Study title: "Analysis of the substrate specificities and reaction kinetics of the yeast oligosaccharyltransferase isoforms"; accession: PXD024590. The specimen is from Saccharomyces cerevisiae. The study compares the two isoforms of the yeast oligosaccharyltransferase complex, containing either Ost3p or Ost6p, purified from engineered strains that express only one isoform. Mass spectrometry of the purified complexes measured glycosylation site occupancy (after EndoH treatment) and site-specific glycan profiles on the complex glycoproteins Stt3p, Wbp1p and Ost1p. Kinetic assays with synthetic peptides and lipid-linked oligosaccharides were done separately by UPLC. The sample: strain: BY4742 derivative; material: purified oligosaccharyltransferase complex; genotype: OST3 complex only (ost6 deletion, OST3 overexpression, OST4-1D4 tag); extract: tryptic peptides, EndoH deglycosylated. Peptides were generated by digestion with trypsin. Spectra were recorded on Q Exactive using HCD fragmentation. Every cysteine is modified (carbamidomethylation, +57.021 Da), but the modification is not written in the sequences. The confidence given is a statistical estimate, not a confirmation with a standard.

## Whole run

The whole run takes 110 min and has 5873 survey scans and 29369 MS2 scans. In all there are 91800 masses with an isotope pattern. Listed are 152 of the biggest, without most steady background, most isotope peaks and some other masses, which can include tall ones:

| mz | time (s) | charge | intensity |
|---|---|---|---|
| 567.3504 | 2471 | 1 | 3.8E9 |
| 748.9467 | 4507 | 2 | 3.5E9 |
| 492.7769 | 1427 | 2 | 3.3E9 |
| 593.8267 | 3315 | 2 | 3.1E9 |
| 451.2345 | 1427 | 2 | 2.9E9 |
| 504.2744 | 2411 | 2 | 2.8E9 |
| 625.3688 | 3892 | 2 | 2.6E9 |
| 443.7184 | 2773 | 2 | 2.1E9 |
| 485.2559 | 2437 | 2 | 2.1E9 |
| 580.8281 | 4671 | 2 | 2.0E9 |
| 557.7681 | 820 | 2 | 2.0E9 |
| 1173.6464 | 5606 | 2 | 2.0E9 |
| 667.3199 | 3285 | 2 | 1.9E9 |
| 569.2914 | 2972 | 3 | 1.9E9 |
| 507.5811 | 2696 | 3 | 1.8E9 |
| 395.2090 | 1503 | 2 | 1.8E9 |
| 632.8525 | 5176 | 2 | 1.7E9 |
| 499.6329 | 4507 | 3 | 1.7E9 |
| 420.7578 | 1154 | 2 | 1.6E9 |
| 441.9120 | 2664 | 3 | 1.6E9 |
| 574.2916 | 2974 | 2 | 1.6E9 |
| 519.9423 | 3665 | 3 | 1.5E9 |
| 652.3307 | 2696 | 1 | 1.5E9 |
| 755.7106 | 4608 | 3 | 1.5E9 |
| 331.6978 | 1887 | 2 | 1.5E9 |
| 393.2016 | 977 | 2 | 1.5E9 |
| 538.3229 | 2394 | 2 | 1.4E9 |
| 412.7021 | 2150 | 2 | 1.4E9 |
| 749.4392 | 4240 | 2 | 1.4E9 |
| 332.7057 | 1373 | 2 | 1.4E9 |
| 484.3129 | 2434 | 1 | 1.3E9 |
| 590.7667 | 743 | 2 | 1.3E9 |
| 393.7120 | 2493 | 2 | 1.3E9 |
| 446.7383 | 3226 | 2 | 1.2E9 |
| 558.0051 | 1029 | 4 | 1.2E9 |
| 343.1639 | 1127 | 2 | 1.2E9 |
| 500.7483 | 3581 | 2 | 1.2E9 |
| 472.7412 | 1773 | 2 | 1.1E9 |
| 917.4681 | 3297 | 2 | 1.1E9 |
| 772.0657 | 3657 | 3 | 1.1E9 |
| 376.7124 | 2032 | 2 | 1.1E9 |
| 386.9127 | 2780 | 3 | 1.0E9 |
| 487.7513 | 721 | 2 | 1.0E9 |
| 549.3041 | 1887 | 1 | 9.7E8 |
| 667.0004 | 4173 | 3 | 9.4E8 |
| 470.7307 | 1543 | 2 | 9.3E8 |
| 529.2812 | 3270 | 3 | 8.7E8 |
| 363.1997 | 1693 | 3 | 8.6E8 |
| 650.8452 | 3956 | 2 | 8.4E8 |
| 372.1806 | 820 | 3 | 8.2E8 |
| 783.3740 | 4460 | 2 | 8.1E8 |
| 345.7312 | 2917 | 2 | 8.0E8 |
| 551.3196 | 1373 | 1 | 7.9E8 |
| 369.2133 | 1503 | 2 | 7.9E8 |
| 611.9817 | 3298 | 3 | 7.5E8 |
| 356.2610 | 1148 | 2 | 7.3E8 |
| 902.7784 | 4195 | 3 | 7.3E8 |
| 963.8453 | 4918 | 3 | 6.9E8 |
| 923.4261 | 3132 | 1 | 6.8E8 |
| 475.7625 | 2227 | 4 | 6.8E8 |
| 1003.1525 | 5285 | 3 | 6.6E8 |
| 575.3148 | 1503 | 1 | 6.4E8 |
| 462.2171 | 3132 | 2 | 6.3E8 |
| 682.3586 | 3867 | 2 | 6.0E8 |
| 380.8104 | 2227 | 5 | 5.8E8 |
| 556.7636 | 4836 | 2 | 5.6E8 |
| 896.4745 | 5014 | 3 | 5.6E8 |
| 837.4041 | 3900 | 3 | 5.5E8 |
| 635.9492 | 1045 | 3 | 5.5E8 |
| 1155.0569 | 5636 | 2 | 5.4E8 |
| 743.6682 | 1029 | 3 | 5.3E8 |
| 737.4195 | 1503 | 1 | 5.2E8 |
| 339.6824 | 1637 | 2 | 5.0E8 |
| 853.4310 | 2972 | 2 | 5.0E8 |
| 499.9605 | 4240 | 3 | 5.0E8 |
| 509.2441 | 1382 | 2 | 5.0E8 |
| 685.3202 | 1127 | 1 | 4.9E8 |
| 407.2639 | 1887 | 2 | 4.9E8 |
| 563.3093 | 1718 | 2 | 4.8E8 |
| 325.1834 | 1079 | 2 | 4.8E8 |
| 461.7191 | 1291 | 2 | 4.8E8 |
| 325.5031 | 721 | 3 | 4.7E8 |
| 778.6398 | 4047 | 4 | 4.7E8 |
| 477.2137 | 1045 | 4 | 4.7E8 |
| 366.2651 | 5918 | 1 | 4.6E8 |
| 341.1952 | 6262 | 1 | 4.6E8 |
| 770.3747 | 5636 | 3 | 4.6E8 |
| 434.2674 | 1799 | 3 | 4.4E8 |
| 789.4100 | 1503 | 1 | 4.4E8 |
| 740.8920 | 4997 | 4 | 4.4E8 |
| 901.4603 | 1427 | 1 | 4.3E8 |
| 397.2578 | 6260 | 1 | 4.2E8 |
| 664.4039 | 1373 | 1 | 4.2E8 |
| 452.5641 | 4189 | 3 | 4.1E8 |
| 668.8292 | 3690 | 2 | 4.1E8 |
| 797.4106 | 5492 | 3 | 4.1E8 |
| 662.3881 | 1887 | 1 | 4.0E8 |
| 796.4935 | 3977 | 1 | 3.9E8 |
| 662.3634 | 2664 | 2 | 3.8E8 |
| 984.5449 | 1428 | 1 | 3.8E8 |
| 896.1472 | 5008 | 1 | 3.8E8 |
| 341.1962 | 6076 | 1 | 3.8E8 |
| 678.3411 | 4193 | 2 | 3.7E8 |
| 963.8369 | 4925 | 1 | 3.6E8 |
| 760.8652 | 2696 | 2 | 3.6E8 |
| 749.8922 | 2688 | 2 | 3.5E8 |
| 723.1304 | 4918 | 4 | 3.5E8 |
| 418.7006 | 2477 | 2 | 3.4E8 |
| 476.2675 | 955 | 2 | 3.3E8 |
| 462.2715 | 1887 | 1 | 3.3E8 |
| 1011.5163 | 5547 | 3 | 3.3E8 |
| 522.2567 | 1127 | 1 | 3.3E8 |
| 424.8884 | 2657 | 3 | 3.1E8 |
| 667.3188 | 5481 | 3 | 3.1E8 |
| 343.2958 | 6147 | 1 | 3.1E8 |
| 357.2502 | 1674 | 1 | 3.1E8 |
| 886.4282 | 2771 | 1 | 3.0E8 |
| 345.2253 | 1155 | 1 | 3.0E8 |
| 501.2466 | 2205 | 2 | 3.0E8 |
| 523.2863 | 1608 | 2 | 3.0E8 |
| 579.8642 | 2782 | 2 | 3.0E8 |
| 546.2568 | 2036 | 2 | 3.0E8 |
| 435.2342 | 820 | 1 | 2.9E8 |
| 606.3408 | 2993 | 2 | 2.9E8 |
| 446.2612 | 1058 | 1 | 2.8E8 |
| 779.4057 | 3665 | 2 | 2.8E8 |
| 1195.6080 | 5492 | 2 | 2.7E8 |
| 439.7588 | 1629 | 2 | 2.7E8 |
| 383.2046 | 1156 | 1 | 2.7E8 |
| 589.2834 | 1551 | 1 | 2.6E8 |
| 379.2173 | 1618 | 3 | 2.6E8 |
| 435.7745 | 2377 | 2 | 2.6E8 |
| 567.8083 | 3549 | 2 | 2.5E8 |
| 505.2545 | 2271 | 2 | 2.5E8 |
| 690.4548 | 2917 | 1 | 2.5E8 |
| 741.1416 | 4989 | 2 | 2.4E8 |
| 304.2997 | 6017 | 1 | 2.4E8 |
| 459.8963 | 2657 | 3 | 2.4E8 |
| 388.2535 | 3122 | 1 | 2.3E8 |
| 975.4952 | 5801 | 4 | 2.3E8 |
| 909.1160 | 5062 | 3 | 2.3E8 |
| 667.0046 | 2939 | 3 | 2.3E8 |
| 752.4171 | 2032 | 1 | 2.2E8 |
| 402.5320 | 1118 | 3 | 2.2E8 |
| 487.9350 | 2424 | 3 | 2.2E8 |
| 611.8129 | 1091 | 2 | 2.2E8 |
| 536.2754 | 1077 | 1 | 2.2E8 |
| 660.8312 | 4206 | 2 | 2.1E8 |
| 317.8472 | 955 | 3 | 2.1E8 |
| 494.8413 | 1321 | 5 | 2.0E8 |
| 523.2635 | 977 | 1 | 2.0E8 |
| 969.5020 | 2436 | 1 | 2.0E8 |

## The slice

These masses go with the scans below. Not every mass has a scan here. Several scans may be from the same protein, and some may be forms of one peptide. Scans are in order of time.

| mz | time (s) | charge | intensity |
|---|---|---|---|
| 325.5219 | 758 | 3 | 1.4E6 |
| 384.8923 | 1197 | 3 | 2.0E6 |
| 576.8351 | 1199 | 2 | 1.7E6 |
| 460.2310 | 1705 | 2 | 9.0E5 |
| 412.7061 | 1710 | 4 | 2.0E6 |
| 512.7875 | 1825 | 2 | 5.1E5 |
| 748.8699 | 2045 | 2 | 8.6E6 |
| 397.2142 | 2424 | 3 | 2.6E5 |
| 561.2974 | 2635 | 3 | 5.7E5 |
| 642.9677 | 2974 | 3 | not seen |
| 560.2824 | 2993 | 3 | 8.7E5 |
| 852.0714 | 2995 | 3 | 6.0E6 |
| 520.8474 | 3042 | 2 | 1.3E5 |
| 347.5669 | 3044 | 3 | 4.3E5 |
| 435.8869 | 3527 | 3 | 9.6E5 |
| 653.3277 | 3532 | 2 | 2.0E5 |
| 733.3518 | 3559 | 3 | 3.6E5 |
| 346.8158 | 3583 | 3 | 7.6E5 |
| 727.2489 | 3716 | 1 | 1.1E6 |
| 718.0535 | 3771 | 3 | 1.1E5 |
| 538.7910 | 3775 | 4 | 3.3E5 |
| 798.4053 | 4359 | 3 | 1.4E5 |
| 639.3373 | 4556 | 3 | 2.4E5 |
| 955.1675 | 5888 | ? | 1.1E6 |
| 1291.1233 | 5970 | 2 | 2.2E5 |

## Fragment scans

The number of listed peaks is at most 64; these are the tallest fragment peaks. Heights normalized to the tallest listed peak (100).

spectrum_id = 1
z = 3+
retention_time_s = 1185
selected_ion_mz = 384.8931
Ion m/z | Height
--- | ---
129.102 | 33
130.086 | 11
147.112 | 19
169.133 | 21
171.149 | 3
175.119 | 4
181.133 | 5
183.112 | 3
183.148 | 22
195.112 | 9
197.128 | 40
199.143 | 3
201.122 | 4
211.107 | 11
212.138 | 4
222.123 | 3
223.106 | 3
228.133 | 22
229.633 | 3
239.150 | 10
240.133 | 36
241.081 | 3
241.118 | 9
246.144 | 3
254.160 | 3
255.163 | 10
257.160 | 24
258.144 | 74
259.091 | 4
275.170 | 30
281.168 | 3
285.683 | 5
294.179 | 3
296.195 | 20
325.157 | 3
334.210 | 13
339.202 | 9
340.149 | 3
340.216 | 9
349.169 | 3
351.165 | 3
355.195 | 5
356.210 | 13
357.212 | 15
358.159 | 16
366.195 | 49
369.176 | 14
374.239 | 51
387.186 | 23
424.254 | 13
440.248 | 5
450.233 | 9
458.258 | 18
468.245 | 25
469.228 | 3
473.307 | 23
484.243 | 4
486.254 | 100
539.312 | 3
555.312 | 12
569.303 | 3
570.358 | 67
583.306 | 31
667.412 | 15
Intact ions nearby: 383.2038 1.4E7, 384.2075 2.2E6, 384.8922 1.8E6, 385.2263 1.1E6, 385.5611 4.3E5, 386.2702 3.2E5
Possible identities:
  KEEVPPVVQK (confidence 0.99)
Source protein: Vesicle-associated membrane protein-associated protein SCS2 (SCS2, P40075)
Ion assignments:
mz,ion
129.102,y1-18
130.086,y1-17
147.112,y1
169.133,VP-28 internal
171.149,VV-28 internal
195.112,PP internal
197.128,VP internal
199.143,VV internal
228.133,VQ internal
240.133,b2-18
241.081,EE-18 internal
241.118,b2-17
257.160,y2-18
258.144,b2
259.091,EE internal
275.170,y2
285.683,y5^2
294.179,VPP internal
296.195,PVV internal
334.210,y6^2
340.149,EEV-18 internal
357.212,y3-17
358.159,EEV internal
369.176,b3-18
374.239,y3
387.186,b3
424.254,PVVQ internal
458.258,a4
468.245,b4-18
469.228,b4-17
473.307,y4
486.254,b4
555.312,a5
570.358,y5
583.306,b5
667.412,y6

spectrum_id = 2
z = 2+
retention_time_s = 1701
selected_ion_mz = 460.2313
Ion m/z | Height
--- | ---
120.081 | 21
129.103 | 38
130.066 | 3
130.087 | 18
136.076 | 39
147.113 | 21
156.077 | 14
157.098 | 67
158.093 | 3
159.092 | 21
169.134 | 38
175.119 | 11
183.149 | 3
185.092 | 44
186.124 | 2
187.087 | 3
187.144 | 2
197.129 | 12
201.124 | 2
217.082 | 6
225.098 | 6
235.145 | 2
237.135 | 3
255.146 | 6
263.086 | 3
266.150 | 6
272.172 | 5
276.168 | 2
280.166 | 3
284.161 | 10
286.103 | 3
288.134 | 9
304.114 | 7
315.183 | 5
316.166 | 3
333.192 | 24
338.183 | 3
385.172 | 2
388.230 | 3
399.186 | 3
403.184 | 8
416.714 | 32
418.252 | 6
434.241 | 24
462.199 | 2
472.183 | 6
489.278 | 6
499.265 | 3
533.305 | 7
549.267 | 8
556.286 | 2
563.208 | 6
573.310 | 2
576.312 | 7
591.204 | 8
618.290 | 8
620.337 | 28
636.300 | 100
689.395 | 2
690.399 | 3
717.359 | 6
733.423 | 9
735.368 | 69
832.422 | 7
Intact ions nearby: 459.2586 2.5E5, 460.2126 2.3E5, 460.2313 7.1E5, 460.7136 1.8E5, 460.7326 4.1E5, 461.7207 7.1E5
Possible identities:
  SPVSDTWK (confidence 0.99)
Source protein: 3-hydroxy-3-methylglutaryl-coenzyme A reductase 2 (HMG2, P12684)
Ion assignments:
mz,ion
129.103,y1-18
130.087,y1-17
147.113,y1
157.098,a2
159.092,imm. W
169.134,PV-28 internal
185.092,b2
197.129,PV internal
217.082,DT internal
266.150,b3-18
284.161,b3
286.103,SDT-18 internal
288.134,TW internal
304.114,SDT internal
315.183,y2-18
316.166,y2-17
333.192,y2
399.186,PVSD internal
403.184,VSDT internal
416.714,y7^2
434.241,y3
549.267,y4
618.290,y5-18
636.300,y5
717.359,y6-18
735.368,y6
832.422,y7

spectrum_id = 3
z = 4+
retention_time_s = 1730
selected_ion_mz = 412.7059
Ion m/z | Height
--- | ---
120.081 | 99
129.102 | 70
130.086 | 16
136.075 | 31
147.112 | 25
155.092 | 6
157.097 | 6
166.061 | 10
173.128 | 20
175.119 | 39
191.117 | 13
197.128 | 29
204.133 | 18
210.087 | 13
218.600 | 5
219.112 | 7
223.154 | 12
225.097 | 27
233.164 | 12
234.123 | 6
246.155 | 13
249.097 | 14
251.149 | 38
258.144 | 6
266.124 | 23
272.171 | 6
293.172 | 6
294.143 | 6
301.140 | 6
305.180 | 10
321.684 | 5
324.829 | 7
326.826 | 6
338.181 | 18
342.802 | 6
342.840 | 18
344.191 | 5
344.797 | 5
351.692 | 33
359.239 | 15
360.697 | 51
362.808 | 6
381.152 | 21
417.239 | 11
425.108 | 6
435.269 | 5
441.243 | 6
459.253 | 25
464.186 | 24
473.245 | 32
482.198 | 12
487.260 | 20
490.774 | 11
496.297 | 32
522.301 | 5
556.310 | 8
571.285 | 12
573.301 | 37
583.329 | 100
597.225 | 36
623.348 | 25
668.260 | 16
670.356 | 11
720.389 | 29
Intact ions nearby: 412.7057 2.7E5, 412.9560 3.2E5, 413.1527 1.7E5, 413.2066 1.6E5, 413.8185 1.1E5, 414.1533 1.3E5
Possible identities:
  HQDTDAFLHSHLAR (confidence 0.99)
Source protein: Dolichyl-phosphate-mannose--protein mannosyltransferase 4 (PMT4, P46971)
Ion assignments:
mz,ion
120.081,imm. F
175.119,y1
191.117,AF-28 internal
219.112,AF internal
223.154,LH-28 internal
225.097,HS internal
246.155,y2
249.097,b2-17
251.149,LH internal
266.124,b2
338.181,LHS internal
351.692,y6-18^2
359.239,y3
360.697,y6^2
381.152,b3
417.239,y7^2
464.186,b4-18
482.198,b4
490.774,y8^2
496.297,y4
583.329,y5
597.225,b5
668.260,b6
720.389,y6

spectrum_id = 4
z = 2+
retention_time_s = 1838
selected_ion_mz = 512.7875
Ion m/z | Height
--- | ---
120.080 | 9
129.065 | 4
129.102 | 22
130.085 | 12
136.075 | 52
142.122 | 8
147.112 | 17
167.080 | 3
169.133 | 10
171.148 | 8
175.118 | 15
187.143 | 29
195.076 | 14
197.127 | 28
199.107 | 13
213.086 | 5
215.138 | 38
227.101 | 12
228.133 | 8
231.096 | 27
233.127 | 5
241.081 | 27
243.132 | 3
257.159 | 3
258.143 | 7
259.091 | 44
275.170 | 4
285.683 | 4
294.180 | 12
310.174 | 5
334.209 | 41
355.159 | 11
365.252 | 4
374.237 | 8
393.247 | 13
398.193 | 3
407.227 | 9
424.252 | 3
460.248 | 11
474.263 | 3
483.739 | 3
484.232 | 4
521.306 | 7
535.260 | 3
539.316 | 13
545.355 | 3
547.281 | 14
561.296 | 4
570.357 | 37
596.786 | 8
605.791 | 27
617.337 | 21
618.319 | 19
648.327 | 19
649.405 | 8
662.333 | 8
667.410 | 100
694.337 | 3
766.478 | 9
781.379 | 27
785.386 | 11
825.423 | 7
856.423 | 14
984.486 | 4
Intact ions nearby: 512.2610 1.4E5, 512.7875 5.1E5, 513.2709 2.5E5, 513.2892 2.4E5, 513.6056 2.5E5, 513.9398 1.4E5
Relative to scan 1, this peptide measures about 128.10 Da lighter. Recurring here: that scan's y1, y2, y3, y5, y5^2, y6 and y6^2. Shifted by that mass: scan 1's b3 to 259.091 (b2 here).
Possible identities:
  EEVPPVVQK (confidence 0.99)
Source protein: Vesicle-associated membrane protein-associated protein SCS2 (SCS2, P40075)
Ion assignments:
mz,ion
129.102,y1-18
130.085,y1-17
147.112,y1
231.096,a2
241.081,b2-18
257.159,y2-18
258.143,y2-17
259.091,b2
275.170,y2
285.683,y5^2
294.180,VPP internal
334.209,y6^2
374.237,y3
393.247,VPPV internal
424.252,PVVQ internal
521.306,PPVVQ internal
570.357,y5
667.410,y6
766.478,y7

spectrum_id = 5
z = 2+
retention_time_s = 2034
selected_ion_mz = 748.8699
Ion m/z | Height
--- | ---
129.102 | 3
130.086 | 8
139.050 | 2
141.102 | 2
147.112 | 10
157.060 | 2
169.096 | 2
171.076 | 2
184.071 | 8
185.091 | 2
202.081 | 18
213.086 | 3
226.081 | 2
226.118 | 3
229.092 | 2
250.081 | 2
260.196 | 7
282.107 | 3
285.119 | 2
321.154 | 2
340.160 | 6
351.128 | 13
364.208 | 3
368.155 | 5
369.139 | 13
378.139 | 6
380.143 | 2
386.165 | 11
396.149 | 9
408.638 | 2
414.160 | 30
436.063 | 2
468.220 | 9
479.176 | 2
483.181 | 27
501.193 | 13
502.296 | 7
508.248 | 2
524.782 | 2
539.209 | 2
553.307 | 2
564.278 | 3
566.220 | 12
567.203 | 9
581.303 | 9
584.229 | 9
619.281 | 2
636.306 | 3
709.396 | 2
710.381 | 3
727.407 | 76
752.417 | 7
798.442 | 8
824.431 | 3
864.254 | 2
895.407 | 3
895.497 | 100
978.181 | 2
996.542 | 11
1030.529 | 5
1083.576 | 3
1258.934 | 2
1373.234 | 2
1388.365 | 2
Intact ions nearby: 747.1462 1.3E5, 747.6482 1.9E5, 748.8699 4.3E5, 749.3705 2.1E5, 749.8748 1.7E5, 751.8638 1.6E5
Possible identities:
  [Gln->pyro-Glu]-QTSNSTPAPQNQIK (confidence 0.99)
Source protein: Vesicle-associated membrane protein-associated protein SCS2 (SCS2, P40075)
Ion assignments:
mz,ion
129.102,y1-18
130.086,y1-17
141.102,PA-28 internal
147.112,y1
169.096,PA internal
184.071,SN-18 internal
185.091,a2
202.081,SN internal
213.086,b2
226.118,PQ internal
260.196,y2
282.107,b3-18
340.160,PQN internal
386.165,a4
396.149,b4-18
414.160,b4
468.220,PQNQ internal
483.181,b5-18
501.193,b5
502.296,y4
508.248,PAPQN internal
581.303,PQNQI internal
584.229,b6-18
636.306,PAPQNQ internal
710.381,y6-17
727.407,y6
798.442,y7
895.497,y8
996.542,y9
1083.576,y10

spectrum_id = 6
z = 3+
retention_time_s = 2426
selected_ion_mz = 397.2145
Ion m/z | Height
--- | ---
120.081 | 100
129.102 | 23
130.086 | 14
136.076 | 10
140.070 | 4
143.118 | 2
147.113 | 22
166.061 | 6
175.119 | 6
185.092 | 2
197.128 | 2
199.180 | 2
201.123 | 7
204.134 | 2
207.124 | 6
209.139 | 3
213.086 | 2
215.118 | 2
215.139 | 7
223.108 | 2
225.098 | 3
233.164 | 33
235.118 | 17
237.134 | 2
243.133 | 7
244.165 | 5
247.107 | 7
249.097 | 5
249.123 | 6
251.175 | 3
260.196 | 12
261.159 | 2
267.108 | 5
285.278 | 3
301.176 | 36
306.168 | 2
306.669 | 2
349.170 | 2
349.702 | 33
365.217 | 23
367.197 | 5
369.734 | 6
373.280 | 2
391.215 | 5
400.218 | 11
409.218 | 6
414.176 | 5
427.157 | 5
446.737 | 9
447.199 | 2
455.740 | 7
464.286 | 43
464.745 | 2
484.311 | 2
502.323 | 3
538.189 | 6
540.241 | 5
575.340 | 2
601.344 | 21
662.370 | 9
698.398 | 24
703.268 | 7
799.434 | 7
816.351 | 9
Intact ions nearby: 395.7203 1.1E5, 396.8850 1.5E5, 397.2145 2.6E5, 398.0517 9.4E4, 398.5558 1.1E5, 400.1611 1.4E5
Possible identities:
  LFEHSSDIIK at M+1 (confidence 0.99)
Source protein: Protein JSN1 (JSN1, P47135)
Ion assignments:
mz,ion
120.081,imm. F
129.102,y1-18
130.086,y1-17
147.113,y1
233.164,a2
260.196,y2
261.159,b2
373.280,y3
391.215,y7-18^2
400.218,y7^2
414.176,FEH internal
427.157,HSSD internal
575.340,y5
662.370,y6
799.434,y7
816.351,b7

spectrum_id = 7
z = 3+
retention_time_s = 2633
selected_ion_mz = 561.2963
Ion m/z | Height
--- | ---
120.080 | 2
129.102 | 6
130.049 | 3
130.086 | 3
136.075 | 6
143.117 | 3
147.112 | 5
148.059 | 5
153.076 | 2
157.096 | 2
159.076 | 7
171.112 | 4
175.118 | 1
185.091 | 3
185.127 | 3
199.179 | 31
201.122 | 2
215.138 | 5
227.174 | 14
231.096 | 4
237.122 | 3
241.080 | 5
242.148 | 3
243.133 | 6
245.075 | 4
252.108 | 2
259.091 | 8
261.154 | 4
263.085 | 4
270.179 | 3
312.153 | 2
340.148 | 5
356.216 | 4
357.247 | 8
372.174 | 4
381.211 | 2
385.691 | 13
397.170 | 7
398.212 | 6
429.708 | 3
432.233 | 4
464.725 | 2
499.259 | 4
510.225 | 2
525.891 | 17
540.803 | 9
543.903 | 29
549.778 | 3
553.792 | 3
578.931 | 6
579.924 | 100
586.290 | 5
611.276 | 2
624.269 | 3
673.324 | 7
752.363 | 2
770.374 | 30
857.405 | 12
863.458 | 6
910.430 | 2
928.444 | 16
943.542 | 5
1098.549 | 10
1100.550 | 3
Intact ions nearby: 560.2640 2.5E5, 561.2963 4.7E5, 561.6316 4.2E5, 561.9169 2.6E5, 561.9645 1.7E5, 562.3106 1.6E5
Possible identities:
  LLEEVGLASPSSTHNK (confidence 0.99)
Source protein: Protein JSN1 (JSN1, P47135)
Ion assignments:
mz,ion
129.102,y1-18
130.086,y1-17
147.112,y1
199.179,a2
227.174,b2
242.148,GLA internal
261.154,y2
270.179,VGL internal
356.216,b3
372.174,LEE internal
385.691,y7^2
398.212,y3
464.725,y9^2
499.259,y4
510.225,PSSTH internal
549.778,y11^2
586.290,y5
624.269,PSSTHN internal
673.324,y6
752.363,y7-18
770.374,y7
857.405,y8
910.430,y9-18
928.444,y9
1098.549,y11

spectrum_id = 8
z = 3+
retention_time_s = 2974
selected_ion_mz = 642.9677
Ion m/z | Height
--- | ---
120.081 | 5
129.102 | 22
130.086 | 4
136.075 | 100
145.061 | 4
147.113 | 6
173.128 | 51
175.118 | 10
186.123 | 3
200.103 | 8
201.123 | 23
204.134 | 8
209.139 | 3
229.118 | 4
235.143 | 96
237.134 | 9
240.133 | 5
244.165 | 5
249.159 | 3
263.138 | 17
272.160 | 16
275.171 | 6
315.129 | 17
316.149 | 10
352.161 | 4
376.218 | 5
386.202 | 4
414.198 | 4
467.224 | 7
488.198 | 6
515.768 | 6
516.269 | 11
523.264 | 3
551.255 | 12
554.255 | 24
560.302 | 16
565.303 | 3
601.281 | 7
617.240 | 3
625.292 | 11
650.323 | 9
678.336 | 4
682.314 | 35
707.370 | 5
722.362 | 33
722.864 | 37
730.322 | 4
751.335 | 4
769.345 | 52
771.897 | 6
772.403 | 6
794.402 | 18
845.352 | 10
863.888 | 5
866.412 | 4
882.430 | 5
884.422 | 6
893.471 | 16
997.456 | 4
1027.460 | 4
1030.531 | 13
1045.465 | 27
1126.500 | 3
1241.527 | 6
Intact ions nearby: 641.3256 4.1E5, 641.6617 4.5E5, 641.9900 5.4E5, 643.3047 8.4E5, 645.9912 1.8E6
Possible identities:
  SLDLEKDEDISGASYER (confidence 0.99)
Source protein: Dolichyl-phosphate-mannose--protein mannosyltransferase 4 (PMT4, P46971)
Ion assignments:
mz,ion
136.075,imm. Y
145.061,SG internal
173.128,a2
175.118,y1
201.123,b2
229.118,LD internal
316.149,b3
467.224,y3
488.198,KDED internal
554.255,y4
625.292,y5
682.314,y6
751.335,y7-18
769.345,y7
863.888,y15^2
882.430,y8
997.456,y9
1027.460,b9-18
1045.465,b9
1126.500,y10
1241.527,y11

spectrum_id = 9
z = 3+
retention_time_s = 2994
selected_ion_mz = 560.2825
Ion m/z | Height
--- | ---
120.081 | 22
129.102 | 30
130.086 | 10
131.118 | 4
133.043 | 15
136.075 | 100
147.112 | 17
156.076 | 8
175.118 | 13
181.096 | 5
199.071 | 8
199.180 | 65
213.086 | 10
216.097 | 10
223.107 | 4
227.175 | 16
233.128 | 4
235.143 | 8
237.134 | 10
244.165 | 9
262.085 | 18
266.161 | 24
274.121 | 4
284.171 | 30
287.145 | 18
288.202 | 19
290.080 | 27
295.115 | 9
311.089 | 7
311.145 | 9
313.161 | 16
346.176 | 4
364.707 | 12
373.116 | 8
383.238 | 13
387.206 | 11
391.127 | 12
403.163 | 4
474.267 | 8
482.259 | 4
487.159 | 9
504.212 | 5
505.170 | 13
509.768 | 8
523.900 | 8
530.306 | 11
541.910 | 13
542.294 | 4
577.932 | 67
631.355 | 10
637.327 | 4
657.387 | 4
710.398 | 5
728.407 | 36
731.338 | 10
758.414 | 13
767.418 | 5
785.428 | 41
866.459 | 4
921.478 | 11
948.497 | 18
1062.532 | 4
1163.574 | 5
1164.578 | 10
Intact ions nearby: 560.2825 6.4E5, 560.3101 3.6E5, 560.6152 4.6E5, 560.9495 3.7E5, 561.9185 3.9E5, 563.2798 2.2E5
Possible identities:
  LLCETNYGPTFVHK (confidence 0.99)
Source protein: Protein JSN1 (JSN1, P47135)
Ion assignments:
mz,ion
120.081,imm. F
129.102,y1-18
130.086,y1-17
133.043,imm. C(cam)
136.075,imm. Y
147.112,y1
199.180,a2
216.097,TN internal
227.175,b2
237.134,VH internal
262.085,CE-28 internal
266.161,y2-18
274.121,LC internal
284.171,y2
290.080,CE internal
346.176,PTF internal
364.707,y6^2
373.116,CET-18 internal
383.238,y3
387.206,b3
391.127,CET internal
403.163,LCE internal
504.212,LCET internal
505.170,CETN internal
530.306,y4
631.355,y5
710.398,y6-18
728.407,y6
731.338,b6
767.418,y7-18
785.428,y7
948.497,y8
1062.532,y9
1163.574,y10

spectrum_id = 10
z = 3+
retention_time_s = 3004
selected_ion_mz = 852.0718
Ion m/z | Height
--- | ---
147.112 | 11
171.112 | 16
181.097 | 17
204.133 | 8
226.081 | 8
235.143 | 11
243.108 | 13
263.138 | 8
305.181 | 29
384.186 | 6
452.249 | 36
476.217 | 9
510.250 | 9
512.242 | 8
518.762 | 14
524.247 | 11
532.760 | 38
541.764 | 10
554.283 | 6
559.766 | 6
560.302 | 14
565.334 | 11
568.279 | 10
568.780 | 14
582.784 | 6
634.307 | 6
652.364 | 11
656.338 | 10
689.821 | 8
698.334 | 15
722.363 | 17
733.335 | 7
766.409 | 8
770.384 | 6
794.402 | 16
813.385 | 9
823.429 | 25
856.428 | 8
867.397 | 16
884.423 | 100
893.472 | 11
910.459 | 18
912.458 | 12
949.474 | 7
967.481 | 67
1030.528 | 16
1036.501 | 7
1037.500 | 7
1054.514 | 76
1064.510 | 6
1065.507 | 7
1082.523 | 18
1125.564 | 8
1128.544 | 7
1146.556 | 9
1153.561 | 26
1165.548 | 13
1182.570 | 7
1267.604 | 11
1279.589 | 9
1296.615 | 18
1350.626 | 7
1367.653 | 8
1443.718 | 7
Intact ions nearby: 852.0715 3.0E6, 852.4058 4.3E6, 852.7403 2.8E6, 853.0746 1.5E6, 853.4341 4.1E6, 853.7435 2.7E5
Possible identities:
  KNSHGKNGAEFSSSNNSSQSTVASK at M+1 (confidence 0.40)
Source protein: Protein JSN1 (JSN1, P47135), if the peptide is right
Ion assignments:
mz,ion
147.112,y1
305.181,y3
512.242,b10^2
524.247,b5
652.364,b6
766.409,b7
823.429,b8
1153.561,b11-17
1279.589,y13-17
1296.615,y13

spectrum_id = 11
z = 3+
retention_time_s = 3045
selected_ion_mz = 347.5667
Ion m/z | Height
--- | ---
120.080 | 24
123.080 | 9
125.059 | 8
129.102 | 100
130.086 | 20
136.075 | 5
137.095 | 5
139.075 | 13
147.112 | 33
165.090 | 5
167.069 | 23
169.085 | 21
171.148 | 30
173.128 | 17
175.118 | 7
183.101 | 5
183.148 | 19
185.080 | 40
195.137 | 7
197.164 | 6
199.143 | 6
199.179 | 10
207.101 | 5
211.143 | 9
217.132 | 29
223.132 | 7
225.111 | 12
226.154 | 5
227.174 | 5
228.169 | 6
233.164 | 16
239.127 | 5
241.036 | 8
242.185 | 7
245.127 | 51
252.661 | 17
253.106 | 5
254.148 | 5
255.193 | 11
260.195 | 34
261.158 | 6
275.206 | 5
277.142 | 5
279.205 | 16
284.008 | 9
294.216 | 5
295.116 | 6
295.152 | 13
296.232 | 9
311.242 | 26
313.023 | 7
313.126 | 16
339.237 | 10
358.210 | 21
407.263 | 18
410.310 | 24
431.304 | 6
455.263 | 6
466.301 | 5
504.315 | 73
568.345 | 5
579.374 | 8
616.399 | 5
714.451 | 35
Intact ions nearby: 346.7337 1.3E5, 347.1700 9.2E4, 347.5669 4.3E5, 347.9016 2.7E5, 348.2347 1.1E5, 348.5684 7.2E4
Possible identities:
  VVKPLPFLK (confidence 0.99)
Source protein: Dolichyl-phosphate-mannose--protein mannosyltransferase 4 (PMT4, P46971)
Ion assignments:
mz,ion
120.080,imm. F
129.102,y1-18
130.086,y1-17
147.112,y1
171.148,a2
199.143,b2
242.185,y2-18
252.661,y4^2
260.195,y2
339.237,KPL internal
358.210,LPF internal
407.263,y3
455.263,PLPF internal
504.315,y4
568.345,PLPFL internal
714.451,y6

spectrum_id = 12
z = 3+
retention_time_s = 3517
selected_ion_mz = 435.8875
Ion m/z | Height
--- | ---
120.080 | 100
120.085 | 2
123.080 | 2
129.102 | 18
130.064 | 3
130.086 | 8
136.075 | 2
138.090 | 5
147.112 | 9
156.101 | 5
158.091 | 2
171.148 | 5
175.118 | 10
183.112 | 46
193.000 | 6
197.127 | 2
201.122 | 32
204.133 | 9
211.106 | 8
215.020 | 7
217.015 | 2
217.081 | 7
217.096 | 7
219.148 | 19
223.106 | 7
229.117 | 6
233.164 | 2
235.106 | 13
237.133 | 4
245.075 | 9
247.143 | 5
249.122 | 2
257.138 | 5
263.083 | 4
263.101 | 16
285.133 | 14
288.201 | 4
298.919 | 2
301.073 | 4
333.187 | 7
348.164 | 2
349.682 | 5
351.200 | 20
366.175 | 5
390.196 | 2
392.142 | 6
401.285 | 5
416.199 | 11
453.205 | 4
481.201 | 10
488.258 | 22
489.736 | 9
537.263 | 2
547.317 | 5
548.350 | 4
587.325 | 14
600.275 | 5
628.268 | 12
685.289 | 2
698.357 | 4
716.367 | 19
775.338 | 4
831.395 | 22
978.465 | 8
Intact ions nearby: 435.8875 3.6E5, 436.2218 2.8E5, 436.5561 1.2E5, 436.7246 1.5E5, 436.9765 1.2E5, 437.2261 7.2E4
Possible identities:
  EVVFDEVHFGK (confidence 0.99)
Source protein: Dolichyl-phosphate-mannose--protein mannosyltransferase 4 (PMT4, P46971)
Ion assignments:
mz,ion
120.080,imm. F
129.102,y1-18
130.086,y1-17
147.112,y1
201.122,a2
204.133,y2
211.106,b2-18
217.081,DE-28 internal
219.148,VF-28 internal
229.117,b2
235.106,FD-28 internal
237.133,VH internal
245.075,DE internal
247.143,VF internal
257.138,HF-28 internal
263.101,FD internal
285.133,HF internal
333.187,y3-18
348.164,EVH-18 internal
349.682,y6-18^2
351.200,y3
366.175,EVH internal
392.142,FDE internal
416.199,y7^2
481.201,DEVH internal
488.258,y4
489.736,y8^2
587.325,y5
698.357,y6-18
716.367,y6
831.395,y7
978.465,y8

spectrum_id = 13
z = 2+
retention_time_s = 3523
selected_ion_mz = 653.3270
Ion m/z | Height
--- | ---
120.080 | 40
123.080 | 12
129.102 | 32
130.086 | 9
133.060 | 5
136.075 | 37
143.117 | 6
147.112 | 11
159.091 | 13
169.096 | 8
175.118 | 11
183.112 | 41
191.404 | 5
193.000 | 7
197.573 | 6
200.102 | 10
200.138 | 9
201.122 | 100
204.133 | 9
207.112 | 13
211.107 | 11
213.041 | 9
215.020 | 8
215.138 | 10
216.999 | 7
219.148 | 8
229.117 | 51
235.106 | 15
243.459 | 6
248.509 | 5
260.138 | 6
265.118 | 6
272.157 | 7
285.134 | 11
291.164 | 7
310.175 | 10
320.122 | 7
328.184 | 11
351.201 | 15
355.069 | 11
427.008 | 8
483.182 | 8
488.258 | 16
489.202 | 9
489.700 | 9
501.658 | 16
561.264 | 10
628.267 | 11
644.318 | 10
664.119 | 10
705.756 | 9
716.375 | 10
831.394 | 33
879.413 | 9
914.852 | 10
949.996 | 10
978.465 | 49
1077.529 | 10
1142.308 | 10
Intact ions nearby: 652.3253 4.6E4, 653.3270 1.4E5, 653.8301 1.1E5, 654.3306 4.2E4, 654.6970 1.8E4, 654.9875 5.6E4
The same neutral mass as scan 12, in a different charge state and at about the same time. The peaks in common include scan 12's b2, y1, y2, y3, y4, y6, y7 and y8.
Possible identities:
  EVVFDEVHFGK (confidence 0.99)
Source protein: Dolichyl-phosphate-mannose--protein mannosyltransferase 4 (PMT4, P46971)
Ion assignments:
mz,ion
120.080,imm. F
129.102,y1-18
130.086,y1-17
147.112,y1
201.122,a2
204.133,y2
211.107,b2-18
229.117,b2
285.134,HF internal
310.175,b3-18
328.184,b3
351.201,y3
488.258,y4
644.318,precursor-18^2
716.375,y6
831.394,y7
978.465,y8
1077.529,y9

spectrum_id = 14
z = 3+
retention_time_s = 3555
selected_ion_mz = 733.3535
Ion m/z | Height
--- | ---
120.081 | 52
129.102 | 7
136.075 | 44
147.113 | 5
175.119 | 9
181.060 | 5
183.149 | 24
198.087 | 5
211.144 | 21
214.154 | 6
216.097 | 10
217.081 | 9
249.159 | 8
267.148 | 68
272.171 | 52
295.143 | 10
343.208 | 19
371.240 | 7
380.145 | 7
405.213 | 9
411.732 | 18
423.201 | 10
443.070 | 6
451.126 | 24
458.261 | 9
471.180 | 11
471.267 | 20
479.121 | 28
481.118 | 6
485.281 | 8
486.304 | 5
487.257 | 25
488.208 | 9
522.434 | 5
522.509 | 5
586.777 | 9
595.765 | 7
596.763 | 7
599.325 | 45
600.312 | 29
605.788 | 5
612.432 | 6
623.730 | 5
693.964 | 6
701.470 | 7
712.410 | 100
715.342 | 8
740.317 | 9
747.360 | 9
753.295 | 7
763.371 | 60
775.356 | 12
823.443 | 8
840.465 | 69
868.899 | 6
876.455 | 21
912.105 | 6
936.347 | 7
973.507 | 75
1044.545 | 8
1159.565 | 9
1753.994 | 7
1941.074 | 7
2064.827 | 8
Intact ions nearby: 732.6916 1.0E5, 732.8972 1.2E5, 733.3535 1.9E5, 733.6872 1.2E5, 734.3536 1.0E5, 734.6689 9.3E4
Possible identities:
  SQSNASSIYTDAPLYEQPAR (confidence 0.98)
Source protein: Protein JSN1 (JSN1, P47135)
Ion assignments:
mz,ion
136.075,imm. Y
175.119,y1
198.087,b2-18
216.097,b2
343.208,y3
380.145,YTD internal
471.180,b5-17
471.267,y4
487.257,y8^2
488.208,b5
600.312,y5
747.360,a8
763.371,y6
775.356,b8
876.455,y7
973.507,y8
1044.545,y9
1159.565,y10

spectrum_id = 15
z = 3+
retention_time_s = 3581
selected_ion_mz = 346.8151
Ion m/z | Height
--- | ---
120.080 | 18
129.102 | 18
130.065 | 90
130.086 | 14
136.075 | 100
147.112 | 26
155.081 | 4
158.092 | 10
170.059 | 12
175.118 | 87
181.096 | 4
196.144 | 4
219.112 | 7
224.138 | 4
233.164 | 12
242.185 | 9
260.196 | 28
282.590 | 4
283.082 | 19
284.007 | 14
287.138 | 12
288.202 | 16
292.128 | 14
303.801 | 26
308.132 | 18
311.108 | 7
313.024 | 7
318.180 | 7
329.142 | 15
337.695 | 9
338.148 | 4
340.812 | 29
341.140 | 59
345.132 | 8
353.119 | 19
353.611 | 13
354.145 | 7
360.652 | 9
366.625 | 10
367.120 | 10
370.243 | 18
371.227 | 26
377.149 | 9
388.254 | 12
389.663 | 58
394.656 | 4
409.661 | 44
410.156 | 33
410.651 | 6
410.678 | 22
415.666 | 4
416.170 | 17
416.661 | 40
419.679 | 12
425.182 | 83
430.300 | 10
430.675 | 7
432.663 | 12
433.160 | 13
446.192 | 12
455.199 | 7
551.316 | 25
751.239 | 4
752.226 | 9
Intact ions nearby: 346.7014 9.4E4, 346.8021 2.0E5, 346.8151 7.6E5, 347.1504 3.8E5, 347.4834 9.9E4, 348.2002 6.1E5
Possible identities: unidentified

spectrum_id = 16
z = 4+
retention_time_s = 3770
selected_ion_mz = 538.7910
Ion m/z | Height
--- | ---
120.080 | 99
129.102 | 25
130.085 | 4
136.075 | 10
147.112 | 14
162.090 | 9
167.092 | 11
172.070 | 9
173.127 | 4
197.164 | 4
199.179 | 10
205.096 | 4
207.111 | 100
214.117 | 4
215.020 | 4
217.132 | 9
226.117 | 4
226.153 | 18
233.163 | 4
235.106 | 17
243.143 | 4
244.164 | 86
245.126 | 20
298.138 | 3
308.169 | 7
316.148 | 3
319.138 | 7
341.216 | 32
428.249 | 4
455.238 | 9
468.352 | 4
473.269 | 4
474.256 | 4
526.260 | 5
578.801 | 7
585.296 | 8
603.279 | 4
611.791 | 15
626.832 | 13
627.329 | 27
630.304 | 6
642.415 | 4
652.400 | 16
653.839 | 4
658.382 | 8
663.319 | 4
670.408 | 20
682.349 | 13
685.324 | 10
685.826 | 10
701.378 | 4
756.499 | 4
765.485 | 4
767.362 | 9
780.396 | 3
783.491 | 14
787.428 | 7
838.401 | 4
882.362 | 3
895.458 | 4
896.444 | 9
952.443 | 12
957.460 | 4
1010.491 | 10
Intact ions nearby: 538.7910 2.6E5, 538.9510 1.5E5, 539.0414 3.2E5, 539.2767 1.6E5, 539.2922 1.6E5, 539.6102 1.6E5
Possible identities:
  KIILDSLFGNVNAHDSSPPK (confidence 0.99)
Source protein: Protein JSN1 (JSN1, P47135)
Ion assignments:
mz,ion
120.080,imm. F
129.102,y1-18
130.085,y1-17
147.112,y1
172.070,GN internal
205.096,FG internal
214.117,NV internal
226.153,y2-18
244.164,y2
298.138,LDS-18 internal
316.148,LDS internal
319.138,FGN internal
341.216,y3
428.249,y4
468.352,b4
526.260,y10^2
603.279,y12-17^2
611.791,y12^2
630.304,y6
642.415,a6
652.400,b6-18
670.408,b6
685.324,y13^2
685.826,y13^2 isotope
765.485,b7-18
767.362,y7
783.491,b7
838.401,y8
952.443,y9

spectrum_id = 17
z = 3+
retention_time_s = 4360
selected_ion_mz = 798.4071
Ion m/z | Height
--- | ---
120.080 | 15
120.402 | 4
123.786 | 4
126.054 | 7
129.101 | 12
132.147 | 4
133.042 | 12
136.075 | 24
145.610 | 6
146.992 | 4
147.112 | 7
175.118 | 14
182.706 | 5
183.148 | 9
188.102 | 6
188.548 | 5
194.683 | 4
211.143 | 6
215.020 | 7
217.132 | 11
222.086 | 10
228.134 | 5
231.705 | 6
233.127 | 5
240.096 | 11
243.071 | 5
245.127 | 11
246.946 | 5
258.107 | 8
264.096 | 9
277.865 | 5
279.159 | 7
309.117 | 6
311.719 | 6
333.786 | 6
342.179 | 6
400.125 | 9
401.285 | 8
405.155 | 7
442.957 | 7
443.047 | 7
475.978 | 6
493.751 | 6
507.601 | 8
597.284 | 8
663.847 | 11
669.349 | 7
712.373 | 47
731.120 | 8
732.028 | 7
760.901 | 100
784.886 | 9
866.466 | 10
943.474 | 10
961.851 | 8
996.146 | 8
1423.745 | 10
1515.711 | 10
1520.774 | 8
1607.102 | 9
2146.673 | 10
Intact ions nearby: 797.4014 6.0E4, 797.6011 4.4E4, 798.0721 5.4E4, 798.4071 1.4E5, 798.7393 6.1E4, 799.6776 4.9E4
Possible identities:
  EQCPFPLPPPNVNEKEDLLR at M+1 (confidence 0.90)
Source protein: Protein JSN1 (JSN1, P47135)
Ion assignments:
mz,ion
120.080,imm. F
133.042,imm. C(cam)
175.118,y1
240.096,b2-18
258.107,b2
342.179,PFP internal
400.125,b3-18
401.285,y3
405.155,CPF internal
663.847,y11^2
712.373,y12^2
760.901,y13^2
1423.745,y12

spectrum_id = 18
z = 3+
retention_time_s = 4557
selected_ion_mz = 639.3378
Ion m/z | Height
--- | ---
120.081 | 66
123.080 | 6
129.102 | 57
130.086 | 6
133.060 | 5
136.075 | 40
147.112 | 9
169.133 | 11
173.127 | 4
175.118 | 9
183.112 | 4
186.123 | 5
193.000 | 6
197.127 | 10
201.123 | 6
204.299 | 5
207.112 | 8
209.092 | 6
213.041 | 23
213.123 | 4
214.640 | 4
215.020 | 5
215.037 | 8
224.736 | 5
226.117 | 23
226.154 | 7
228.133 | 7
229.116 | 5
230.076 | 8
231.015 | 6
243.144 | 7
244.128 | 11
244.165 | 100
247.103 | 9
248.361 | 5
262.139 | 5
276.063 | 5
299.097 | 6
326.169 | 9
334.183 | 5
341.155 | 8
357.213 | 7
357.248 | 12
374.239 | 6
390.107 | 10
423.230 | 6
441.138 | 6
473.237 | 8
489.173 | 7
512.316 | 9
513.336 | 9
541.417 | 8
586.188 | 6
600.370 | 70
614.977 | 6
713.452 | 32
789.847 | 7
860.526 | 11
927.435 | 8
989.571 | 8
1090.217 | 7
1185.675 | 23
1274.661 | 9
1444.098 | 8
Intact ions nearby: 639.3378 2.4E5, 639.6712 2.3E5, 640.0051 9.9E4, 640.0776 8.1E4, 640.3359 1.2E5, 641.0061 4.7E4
Possible identities:
  GGDCVNKPVEFLSGVLPK (confidence 0.99)
Source protein: Squalene epoxidase ERG1 (ERG1, P32476)
Ion assignments:
mz,ion
120.081,imm. F
129.102,y1-18
130.086,y1-17
147.112,y1
169.133,PV-28 internal
173.127,LS-28 internal
183.112,LS-18 internal
197.127,PV internal
201.123,LS internal
226.117,SGV-18 internal
226.154,y2-18
229.116,VE internal
230.076,b3
243.144,NK internal
244.128,SGV internal
244.165,y2
276.063,DC internal
326.169,PVE internal
357.213,LSGV internal
357.248,y3
390.107,b4
473.237,PVEF internal
489.173,b5
513.336,y5
586.188,b6-17
600.370,y6
713.452,y7
860.526,y8
927.435,b9
989.571,y9
1185.675,y11

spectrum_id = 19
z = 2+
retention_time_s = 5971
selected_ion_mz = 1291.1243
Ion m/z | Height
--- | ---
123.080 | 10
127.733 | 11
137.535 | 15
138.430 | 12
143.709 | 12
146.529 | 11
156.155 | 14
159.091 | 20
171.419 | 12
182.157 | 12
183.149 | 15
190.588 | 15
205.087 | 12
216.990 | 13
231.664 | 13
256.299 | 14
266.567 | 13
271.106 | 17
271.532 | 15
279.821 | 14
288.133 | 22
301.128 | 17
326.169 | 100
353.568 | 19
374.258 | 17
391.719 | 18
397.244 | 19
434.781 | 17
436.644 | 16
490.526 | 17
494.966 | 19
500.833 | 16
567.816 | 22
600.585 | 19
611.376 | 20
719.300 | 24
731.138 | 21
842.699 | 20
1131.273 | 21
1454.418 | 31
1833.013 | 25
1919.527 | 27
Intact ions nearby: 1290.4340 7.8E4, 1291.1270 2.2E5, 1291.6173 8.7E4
Possible identities: unidentified

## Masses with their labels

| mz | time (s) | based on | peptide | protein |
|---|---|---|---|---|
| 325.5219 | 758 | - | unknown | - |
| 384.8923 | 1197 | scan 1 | KEEVPPVVQK | SCS2 |
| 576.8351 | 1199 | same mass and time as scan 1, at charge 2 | KEEVPPVVQK | SCS2 |
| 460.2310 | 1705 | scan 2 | SPVSDTWK | HMG2 |
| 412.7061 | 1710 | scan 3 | HQDTDAFLHSHLAR | PMT4 |
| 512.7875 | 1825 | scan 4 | EEVPPVVQK | SCS2 |
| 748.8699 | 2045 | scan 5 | [Gln->pyro-Glu]-QTSNSTPAPQNQIK | SCS2 |
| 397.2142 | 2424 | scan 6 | LFEHSSDIIK at M+1 | JSN1 |
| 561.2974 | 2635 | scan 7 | LLEEVGLASPSSTHNK | JSN1 |
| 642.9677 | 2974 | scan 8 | SLDLEKDEDISGASYER | PMT4 |
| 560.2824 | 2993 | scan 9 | LLCETNYGPTFVHK | JSN1 |
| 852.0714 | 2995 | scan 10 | KNSHGKNGAEFSSSNNSSQSTVASK at M+1 (only a guess) | JSN1, if the peptide is right |
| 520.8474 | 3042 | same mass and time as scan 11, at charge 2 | VVKPLPFLK | PMT4 |
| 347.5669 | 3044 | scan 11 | VVKPLPFLK | PMT4 |
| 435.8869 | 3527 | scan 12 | EVVFDEVHFGK | PMT4 |
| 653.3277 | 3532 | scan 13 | EVVFDEVHFGK | PMT4 |
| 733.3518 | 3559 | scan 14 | SQSNASSIYTDAPLYEQPAR | JSN1 |
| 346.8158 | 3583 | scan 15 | unknown | - |
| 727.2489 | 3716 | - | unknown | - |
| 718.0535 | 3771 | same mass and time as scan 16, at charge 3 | KIILDSLFGNVNAHDSSPPK | JSN1 |
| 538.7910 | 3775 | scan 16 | KIILDSLFGNVNAHDSSPPK | JSN1 |
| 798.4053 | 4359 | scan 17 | EQCPFPLPPPNVNEKEDLLR at M+1 | JSN1 |
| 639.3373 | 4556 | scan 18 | GGDCVNKPVEFLSGVLPK | ERG1 |
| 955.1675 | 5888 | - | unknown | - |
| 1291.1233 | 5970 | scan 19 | unknown | - |

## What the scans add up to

- Scans 1, 4 and 5: 3 peptides of Vesicle-associated membrane protein-associated protein SCS2 (SCS2, P40075). These scans cover residues 181-190 and 199-212 of its 244 residues.
- Scans 3, 8, 11, 12 and 13: 4 peptides of Dolichyl-phosphate-mannose--protein mannosyltransferase 4 (PMT4, P46971). These scans cover residues 76-86, 344-357, 535-543 and 690-706 of its 762 residues.
- Scans 6, 7, 9, 14, 16 and 17: 6 peptides of Protein JSN1 (JSN1, P47135). These scans cover residues 273-292, 524-543, 638-647, 833-852, 857-870 and 905-920 of its 1091 residues. Scan 10 may belong here too.